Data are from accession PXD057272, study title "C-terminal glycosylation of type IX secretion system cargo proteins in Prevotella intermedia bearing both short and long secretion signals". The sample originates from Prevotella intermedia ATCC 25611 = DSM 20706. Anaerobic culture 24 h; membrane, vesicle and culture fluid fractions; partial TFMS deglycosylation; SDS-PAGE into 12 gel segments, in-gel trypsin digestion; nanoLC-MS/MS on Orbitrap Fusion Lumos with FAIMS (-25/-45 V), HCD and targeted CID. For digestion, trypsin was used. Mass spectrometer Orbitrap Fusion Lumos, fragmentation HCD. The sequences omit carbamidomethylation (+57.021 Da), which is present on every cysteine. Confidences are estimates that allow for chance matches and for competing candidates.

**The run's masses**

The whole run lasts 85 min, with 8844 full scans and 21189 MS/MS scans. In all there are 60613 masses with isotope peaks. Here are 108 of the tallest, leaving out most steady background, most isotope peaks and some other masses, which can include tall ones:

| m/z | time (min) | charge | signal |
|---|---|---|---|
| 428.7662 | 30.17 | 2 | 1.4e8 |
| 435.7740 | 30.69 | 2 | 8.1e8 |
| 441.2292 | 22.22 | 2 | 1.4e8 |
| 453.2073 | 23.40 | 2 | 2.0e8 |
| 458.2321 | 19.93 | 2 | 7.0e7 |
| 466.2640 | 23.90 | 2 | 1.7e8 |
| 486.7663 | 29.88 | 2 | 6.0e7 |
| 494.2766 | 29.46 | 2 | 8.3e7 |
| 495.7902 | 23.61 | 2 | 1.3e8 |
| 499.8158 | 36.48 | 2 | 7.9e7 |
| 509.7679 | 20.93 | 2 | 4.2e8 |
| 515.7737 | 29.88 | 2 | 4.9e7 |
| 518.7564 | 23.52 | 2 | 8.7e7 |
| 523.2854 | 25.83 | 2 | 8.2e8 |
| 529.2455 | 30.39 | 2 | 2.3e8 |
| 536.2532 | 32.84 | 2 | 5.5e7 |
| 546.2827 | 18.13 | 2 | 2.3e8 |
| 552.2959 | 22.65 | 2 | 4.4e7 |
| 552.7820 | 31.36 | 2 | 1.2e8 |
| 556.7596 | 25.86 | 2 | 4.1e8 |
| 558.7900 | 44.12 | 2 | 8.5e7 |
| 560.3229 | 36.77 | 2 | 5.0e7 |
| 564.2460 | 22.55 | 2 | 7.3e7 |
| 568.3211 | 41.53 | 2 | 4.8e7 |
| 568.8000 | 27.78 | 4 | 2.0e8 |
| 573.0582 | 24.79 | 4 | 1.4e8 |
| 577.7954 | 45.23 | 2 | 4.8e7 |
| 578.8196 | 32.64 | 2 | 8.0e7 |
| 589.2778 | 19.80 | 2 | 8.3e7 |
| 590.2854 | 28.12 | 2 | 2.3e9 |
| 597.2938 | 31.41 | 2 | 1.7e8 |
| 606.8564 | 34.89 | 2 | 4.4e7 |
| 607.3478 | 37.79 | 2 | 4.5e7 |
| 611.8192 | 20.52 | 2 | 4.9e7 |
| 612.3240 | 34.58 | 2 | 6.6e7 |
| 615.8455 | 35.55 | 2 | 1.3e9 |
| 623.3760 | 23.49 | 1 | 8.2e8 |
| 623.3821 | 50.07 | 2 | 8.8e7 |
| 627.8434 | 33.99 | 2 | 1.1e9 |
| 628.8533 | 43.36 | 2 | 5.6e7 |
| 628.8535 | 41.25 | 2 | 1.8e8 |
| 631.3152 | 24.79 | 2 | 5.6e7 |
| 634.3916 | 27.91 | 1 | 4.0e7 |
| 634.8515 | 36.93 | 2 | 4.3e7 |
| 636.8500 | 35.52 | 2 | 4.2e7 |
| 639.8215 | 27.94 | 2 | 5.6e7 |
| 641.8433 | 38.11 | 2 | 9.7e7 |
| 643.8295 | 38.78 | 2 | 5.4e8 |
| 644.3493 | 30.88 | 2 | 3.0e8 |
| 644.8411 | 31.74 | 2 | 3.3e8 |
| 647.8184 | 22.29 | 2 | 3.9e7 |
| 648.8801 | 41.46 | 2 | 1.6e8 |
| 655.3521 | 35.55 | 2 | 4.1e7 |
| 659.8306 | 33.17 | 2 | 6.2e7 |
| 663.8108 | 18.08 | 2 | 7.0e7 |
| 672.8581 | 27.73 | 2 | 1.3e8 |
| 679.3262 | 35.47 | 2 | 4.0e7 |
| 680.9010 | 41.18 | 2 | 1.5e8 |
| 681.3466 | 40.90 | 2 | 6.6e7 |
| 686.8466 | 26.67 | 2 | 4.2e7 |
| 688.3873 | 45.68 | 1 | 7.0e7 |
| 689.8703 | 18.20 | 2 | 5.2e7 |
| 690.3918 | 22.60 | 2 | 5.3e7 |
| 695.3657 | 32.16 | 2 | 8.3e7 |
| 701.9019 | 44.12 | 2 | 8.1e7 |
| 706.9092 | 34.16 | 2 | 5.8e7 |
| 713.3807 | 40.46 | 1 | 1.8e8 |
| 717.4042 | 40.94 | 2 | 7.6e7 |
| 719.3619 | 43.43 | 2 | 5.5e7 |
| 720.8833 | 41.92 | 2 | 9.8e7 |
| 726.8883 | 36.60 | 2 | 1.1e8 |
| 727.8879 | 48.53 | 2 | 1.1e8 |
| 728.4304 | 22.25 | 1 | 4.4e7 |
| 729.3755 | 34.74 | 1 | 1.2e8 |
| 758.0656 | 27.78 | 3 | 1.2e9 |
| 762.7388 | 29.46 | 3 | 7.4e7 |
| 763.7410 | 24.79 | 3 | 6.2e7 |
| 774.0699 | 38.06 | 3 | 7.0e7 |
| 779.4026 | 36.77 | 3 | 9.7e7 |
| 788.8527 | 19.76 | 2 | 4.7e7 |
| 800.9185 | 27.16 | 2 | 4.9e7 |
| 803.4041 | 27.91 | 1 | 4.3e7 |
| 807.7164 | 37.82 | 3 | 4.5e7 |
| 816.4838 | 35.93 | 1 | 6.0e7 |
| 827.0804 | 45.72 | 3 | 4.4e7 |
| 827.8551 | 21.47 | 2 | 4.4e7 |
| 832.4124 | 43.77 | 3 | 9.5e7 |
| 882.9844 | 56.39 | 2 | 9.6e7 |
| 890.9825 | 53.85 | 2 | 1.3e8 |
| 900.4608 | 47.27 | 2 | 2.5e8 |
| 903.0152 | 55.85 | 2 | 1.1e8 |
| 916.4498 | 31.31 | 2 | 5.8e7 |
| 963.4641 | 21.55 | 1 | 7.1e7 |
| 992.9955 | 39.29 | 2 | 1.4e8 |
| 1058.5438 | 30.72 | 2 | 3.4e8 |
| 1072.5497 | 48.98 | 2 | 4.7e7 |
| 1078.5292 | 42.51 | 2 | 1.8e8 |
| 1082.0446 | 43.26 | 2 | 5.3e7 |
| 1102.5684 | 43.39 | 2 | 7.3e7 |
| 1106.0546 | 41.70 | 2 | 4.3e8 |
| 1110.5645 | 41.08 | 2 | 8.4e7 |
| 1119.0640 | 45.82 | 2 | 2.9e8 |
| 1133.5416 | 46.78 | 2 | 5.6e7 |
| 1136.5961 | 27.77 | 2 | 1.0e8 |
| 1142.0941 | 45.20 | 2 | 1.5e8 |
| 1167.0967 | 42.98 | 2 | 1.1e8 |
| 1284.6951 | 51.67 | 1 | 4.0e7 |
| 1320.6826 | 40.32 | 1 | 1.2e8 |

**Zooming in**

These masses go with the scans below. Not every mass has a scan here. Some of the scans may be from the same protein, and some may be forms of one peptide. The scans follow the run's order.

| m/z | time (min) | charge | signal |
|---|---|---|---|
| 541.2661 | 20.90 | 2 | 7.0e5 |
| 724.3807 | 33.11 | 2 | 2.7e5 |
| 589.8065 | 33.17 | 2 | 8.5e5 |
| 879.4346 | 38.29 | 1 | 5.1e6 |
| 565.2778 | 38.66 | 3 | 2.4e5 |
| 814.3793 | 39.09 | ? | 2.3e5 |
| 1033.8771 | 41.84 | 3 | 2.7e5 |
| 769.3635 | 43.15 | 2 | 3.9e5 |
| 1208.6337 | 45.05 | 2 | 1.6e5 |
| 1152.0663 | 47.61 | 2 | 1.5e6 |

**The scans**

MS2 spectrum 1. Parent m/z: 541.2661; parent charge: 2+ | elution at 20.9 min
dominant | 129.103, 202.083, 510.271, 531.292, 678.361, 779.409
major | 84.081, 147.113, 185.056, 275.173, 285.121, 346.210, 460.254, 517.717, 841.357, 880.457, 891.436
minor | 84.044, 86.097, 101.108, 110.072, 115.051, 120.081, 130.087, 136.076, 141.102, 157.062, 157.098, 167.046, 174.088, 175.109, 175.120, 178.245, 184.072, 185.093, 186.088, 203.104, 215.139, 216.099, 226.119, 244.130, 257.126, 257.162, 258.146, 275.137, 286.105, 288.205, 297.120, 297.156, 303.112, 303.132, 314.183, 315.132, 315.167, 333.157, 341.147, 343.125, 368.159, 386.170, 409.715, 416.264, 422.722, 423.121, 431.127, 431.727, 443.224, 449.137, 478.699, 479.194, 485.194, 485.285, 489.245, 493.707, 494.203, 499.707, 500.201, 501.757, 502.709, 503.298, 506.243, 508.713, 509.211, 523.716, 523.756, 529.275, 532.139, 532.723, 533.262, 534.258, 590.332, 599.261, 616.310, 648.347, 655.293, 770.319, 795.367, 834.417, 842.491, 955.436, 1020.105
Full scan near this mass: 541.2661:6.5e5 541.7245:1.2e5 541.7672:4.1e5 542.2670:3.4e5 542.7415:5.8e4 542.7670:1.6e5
Ions assigned: immonium Q-NH3 = 84.044, immonium K-NH3 = 84.081, immonium K = 101.108, immonium F = 120.081, y1-H2O = 129.103, y1-NH3 = 130.087, y1 = 147.113, a2 = 174.088, b2-H2O = 184.072, b2-NH3 = 185.056, b2 = 202.083, internal-ANA = 257.126, y2-H2O = 257.162, y2-NH3 = 258.146, a3 = 275.137, y2 = 275.173, b3-H2O = 285.121, b3-NH3 = 286.105, b3 = 303.132, internal-FAN = 333.157, y3 = 346.210, b4-H2O = 386.170, y8-H2O^2 = 431.727, y4-NH3 = 443.224, y4 = 460.254, y9-NH3^2 = 489.245, y5 = 531.292, y6 = 678.361, y7 = 779.409, y8 = 880.457
Hits:
1. SNTTFANAQK | near certain, 99%

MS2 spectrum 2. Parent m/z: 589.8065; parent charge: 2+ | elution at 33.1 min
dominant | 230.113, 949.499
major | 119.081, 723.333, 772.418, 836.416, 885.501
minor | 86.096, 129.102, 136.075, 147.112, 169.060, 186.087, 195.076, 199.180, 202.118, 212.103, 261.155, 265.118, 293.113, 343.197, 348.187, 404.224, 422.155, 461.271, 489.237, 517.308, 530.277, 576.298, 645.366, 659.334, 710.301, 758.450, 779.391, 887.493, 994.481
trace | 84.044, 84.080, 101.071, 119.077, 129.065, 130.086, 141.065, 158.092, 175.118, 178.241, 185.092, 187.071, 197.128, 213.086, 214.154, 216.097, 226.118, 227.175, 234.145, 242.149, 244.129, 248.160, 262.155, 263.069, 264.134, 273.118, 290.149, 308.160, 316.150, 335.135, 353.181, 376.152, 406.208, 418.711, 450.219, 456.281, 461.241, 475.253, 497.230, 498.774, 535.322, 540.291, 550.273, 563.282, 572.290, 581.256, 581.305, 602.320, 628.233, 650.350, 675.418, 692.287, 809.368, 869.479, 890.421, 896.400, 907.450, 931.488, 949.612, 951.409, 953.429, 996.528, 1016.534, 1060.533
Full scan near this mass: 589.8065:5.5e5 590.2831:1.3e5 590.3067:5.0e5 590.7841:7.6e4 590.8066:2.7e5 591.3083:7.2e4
Ions assigned: immonium Q-NH3 = 84.044, immonium K-NH3 = 84.080, immonium L/I = 86.096, immonium Q = 101.071, y1-H2O = 129.102, y1-NH3 = 130.086, y1 = 147.112, internal-IL-CO = 199.180, a2 = 202.118, b2-H2O = 212.103, b2-NH3 = 213.086, internal-QI-CO = 214.154, internal-IL = 227.175, b2 = 230.113, internal-QI = 242.149, y2-NH3 = 244.129, y2 = 261.155, internal-M[+15.9949]D = 263.069, internal-DLS = 316.150, b3 = 343.197, y3 = 348.187, internal-LM[+15.9949]D = 376.152, y7^2 = 418.711, b4 = 456.281, y4 = 461.271, y8^2 = 475.253, internal-ILM[+15.9949]D = 489.237, y9-H2O^2 = 530.277, y5 = 576.298, y6-CH4SO = 659.334, y6 = 723.333, y7-CH4SO = 772.418, y7 = 836.416, y8-CH4SO = 885.501, y8-H2O = 931.488, y8 = 949.499, y9-NH3 = 1060.533
Hits:
1. TQILM[+15.9949]DLSNK | near certain, 99%
Likely also present: YEELQITAGR (2+), giving y1 = 175.118, b2 = 293.113, y4 = 404.224, b3 = 422.155, y5 = 517.308, y6 = 645.366, y7 = 758.450, y8 = 887.493, y9 = 1016.534

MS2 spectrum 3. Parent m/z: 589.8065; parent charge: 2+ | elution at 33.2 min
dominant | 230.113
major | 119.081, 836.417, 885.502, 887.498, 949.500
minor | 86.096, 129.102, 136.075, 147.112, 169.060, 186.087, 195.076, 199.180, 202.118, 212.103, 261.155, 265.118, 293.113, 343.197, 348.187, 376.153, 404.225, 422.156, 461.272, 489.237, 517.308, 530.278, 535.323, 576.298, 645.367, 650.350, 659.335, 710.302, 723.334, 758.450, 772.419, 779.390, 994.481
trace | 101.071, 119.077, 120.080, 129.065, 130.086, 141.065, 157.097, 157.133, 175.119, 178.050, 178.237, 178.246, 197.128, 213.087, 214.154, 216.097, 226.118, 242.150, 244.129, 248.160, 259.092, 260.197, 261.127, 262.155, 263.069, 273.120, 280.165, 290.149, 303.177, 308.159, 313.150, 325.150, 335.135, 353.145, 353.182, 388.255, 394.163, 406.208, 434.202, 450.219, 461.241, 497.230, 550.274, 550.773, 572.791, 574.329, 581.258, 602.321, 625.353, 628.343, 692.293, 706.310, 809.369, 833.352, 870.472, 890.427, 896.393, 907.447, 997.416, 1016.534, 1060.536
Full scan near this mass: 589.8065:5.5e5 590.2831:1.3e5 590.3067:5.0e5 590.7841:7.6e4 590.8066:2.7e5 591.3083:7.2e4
Same precursor as scan 2 and at about the same time. Shared peaks include that scan's y1, y2, y3, y4, y5, y6, y7 and y8.
Ions assigned: immonium L/I = 86.096, immonium Q = 101.071, y1-H2O = 129.102, y1-NH3 = 130.086, y1 = 147.112, a2 = 202.118, b2-H2O = 212.103, b2-NH3 = 213.087, internal-QI-CO = 214.154, b2 = 230.113, internal-QI = 242.150, y2-NH3 = 244.129, internal-LM[+15.9949] = 261.127, y2 = 261.155, internal-M[+15.9949]D = 263.069, b3 = 343.197, y3 = 348.187, internal-LM[+15.9949]D = 376.153, y4 = 461.272, internal-ILM[+15.9949]D = 489.237, y9-H2O^2 = 530.278, y5 = 576.298, y6-CH4SO = 659.335, y6-NH3 = 706.310, y6 = 723.334, y7-CH4SO = 772.419, y7 = 836.417, y8-CH4SO = 885.502, y8 = 949.500, y9-NH3 = 1060.536
Hits:
1. TQILM[+15.9949]DLSNK | near certain, 99%
Likely also present: YEELQITAGR (2+), giving y1 = 175.119, b2 = 293.113, y3 = 303.177, y4 = 404.225, b3 = 422.156, y5 = 517.308, y6 = 645.367, y7 = 758.450, y8 = 887.498, y9 = 1016.534

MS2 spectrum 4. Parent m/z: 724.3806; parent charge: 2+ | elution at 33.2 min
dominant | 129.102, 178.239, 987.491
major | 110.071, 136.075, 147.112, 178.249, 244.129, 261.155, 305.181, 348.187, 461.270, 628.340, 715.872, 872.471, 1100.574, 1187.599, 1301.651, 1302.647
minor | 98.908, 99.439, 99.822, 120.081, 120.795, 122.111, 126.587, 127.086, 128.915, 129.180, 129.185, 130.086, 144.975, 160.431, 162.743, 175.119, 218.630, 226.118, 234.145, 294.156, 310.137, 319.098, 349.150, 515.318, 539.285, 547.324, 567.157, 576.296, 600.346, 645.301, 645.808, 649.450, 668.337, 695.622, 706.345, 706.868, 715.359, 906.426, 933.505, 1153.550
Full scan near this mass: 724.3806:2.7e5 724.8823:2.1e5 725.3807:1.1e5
Against scan 2, the neutral mass is about 269.15 Da heavier. Shared peaks include scan 2's y1, y2, y3, y4 and y5.
Ions assigned: y1-H2O = 129.102, y1-NH3 = 130.086, y1 = 147.112, y2-NH3 = 244.129, y2 = 261.155, y3 = 348.187, y4 = 461.270, y5 = 576.296, a5 = 600.346, b5 = 628.340, precursor-NH3^2 = 715.872, b7 = 872.471, y8 = 933.505, b8 = 987.491, b9 = 1100.574, b10 = 1187.599, b11 = 1301.651, b11 13C = 1302.647
Hits:
1. ERTQILMDLSNK | near certain, 99%

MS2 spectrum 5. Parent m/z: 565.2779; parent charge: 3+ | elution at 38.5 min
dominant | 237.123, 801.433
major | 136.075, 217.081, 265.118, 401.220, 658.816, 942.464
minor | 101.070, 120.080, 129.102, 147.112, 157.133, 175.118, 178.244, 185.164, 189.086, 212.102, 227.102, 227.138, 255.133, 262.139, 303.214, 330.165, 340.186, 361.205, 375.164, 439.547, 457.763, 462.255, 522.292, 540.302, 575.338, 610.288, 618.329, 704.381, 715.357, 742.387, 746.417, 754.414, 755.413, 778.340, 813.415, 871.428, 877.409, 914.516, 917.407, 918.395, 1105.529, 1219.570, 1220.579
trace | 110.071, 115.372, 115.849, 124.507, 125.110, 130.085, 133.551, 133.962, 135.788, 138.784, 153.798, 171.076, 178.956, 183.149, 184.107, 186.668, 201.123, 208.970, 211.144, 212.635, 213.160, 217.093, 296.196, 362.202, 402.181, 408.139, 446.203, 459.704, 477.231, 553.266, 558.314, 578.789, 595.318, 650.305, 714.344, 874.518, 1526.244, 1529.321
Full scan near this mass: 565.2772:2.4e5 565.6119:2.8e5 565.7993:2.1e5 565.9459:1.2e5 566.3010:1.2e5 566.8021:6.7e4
Ions assigned: immonium F = 120.080, immonium Y = 136.075, y1 = 175.118, a2 = 237.123, b2 = 265.118, y2 = 303.214, internal-PNY = 375.164, y10^3 = 439.547, internal-PNYA = 446.203, y8^2 = 553.266, y4 = 595.318, y9^2 = 610.288, y10-NH3^2 = 650.305, y10^2 = 658.816, y11^2 = 715.357, y5 = 742.387, y6 = 871.428, y7 = 942.464, y8 = 1105.529, y9 = 1219.570, y9 13C = 1220.579
Hits:
1. TYLPNYAEFYEKR | near certain, 99%

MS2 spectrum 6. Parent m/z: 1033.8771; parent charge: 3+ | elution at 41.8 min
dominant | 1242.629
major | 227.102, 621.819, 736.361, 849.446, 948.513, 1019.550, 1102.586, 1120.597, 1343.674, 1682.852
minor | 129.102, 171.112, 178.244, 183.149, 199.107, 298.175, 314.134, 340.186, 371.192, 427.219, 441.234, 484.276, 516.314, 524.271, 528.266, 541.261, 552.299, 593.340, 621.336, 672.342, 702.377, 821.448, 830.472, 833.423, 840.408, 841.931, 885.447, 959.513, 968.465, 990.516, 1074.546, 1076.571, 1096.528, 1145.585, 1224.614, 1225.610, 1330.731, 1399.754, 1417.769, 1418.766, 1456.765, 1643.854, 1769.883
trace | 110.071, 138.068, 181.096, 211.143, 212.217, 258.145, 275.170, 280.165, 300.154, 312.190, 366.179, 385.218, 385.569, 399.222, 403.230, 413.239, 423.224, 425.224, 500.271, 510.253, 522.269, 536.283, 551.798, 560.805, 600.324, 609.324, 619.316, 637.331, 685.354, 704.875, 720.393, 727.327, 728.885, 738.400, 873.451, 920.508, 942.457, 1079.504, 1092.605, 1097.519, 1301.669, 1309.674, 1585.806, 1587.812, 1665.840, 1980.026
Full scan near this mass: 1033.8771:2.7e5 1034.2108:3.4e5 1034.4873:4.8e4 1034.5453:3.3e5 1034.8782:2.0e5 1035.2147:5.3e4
Ions assigned: immonium H = 110.071, y1-H2O = 129.102, b2 = 171.112, internal-TP-H2O = 181.096, internal-PI-CO = 183.149, internal-TP = 199.107, internal-PI = 211.143, internal-PE = 227.102, y2-NH3 = 258.145, y2 = 275.170, internal-PIS-H2O = 280.165, internal-PIS = 298.175, b3 = 300.154, internal-TPI = 312.190, internal-SPE = 314.134, internal-PEL = 340.186, internal-LHD = 366.179, b4 = 371.192, y3-H2O = 385.218, internal-DIVA = 399.222, y3 = 403.230, b8^2 = 425.224, internal-ISPE = 427.219, internal-PELT = 441.234, b5 = 484.276, y4 = 516.314, internal-PISPE = 524.271, internal-PADEK = 541.261, b11-H2O^2 = 551.798, b11^2 = 560.805, a6 = 593.340, b12-H2O^2 = 600.324, b12^2 = 609.324, b6 = 621.336, y11^2 = 621.819, y12^2 = 672.342, y6-NH3 = 685.354, y6 = 702.377, y13^2 = 728.885, b7 = 736.361, a8 = 821.448, y7 = 830.472, y15-NH3^2 = 833.423, y15^2 = 841.931, b8 = 849.446, y16^2 = 885.447, b9 = 948.513, y8 = 959.513, y18^2 = 990.516, b10 = 1019.550, y9 = 1074.546, a11 = 1092.605, b11-H2O = 1102.586, b11 = 1120.597, y10 = 1145.585, y11-H2O = 1224.614, y11-NH3 = 1225.610, y11 = 1242.629, b13 = 1330.731, y12 = 1343.674, b14-H2O = 1399.754, b14 = 1417.769, b14 13C = 1418.766, y13 = 1456.765, y14 = 1585.806, b16 = 1643.854, y15-NH3 = 1665.840, y15 = 1682.852, y16 = 1769.883, y18 = 1980.026
Hits:
1. VAEALHDIVATPISPELTPADEKGEIQQK | near certain, 99%

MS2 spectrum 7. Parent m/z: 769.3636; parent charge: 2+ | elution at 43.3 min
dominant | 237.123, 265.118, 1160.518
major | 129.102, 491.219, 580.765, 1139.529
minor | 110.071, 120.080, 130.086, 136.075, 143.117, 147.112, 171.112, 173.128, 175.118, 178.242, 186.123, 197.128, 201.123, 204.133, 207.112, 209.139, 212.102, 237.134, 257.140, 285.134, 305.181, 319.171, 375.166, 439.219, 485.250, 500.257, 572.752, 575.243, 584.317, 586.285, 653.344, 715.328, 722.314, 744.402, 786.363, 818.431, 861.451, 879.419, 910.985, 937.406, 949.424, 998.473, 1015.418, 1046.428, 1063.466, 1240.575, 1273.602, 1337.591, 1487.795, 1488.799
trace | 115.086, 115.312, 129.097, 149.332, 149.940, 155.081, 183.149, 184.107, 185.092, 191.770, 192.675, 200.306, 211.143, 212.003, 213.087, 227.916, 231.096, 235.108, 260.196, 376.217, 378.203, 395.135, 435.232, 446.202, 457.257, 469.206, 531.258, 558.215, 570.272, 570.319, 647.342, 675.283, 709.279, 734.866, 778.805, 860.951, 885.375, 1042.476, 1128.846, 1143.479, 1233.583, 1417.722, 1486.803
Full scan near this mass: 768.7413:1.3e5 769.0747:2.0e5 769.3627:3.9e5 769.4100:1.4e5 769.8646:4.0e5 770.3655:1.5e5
Compared with scan 5, this peptide measures about 156.10 Da lighter. The peaks in common include that scan's b2. Shifted by that mass: that scan's y2 to 147.112 (y1 here), y4 to 439.219 (y3 here), y5 to 586.285 (y4 here), y6 to 715.328 (y5 here), y7 to 786.363 (y6 here).
Ions assigned: immonium F = 120.080, y1-H2O = 129.102, y1-NH3 = 130.086, immonium Y = 136.075, y1 = 147.112, internal-LP-CO = 183.149, internal-PN-CO = 184.107, internal-YA-CO = 207.112, internal-LP = 211.143, internal-PN = 212.102, internal-YA = 235.108, a2 = 237.123, b2 = 265.118, internal-PNY = 375.166, b3 = 378.203, y3 = 439.219, internal-PNYA = 446.202, internal-PNYAE = 575.243, y9^2 = 580.765, y4 = 586.285, y5 = 715.328, internal-PNYAEF = 722.314, y6 = 786.363, y7 = 949.424, y8-NH3 = 1046.428, y8 = 1063.466, y9-NH3 = 1143.479, y9 = 1160.518, y10 = 1273.602
Hits:
1. TYLPNYAEFYEK | near certain, 99%
Likely also present: SLFHVSFPYADRPVAQIATGK (3+), giving b2 = 201.123, y2 = 204.133, y3 = 305.181, y4 = 376.217, b4 = 485.250, b5 = 584.317, y14 = 1486.803

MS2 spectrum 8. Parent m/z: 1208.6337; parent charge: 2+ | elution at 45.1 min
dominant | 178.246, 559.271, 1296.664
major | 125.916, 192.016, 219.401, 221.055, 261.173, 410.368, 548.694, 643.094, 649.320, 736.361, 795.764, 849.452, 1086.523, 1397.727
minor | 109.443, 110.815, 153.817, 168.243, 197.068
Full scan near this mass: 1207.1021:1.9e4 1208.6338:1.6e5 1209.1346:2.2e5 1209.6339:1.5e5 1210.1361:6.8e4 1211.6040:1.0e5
Against scan 6, this peptide measures about 683.36 Da lighter. The peaks in common include scan 6's b7 and b8. Moved by the same mass: scan 6's y11 to 559.271 (y5 here), y16 to 1086.523 (y10 here), y18 to 1296.664 (y12 here).
Ions assigned: y5 = 559.271, b7 = 736.361, b8 = 849.452, y10 = 1086.523, y12 = 1296.664, y13 = 1397.727
Hits:
1. VAEALHDIVATPISPELTPADEK | very likely, 90%

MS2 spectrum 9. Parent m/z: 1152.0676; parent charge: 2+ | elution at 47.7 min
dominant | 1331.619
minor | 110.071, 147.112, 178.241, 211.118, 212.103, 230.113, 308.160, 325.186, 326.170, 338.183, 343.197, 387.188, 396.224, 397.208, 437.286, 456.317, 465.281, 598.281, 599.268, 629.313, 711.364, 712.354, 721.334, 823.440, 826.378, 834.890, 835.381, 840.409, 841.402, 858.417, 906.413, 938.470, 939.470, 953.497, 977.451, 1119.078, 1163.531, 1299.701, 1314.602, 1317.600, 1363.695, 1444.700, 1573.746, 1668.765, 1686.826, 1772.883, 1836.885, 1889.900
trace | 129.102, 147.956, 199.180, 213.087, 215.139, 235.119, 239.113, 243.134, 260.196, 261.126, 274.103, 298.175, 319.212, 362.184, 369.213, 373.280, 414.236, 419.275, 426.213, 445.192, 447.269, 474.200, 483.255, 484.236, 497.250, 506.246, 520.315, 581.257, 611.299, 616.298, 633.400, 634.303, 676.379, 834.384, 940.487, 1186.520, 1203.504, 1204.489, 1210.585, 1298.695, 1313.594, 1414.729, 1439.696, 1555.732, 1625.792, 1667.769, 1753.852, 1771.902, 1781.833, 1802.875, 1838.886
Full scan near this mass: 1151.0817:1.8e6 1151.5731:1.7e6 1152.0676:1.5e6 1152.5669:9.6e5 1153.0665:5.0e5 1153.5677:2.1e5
Ions assigned: no assignments
Hits: unassigned

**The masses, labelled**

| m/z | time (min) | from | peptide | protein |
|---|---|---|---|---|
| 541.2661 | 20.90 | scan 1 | SNTTFANAQK | nadE |
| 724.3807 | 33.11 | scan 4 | ERTQILMDLSNK | nadE |
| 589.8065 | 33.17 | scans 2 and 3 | TQILM[+15.9949]DLSNK | nadE |
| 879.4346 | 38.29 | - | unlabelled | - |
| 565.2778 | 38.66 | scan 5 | TYLPNYAEFYEKR | nadE |
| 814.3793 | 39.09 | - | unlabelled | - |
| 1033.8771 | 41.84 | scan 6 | VAEALHDIVATPISPELTPADEKGEIQQK | nadE |
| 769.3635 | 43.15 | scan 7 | TYLPNYAEFYEK | nadE |
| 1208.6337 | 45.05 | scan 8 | VAEALHDIVATPISPELTPADEK | nadE |
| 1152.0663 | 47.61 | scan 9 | unlabelled | - |

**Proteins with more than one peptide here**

- Scans 1, 2, 3, 4, 5, 6, 7 and 8: 7 peptides of Glutamine-dependent NAD(+) synthetase (nadE, A0A2D3LAQ1). These scans cover residues 116-128, 279-288, 455-466 and 522-550 of its 651 residues.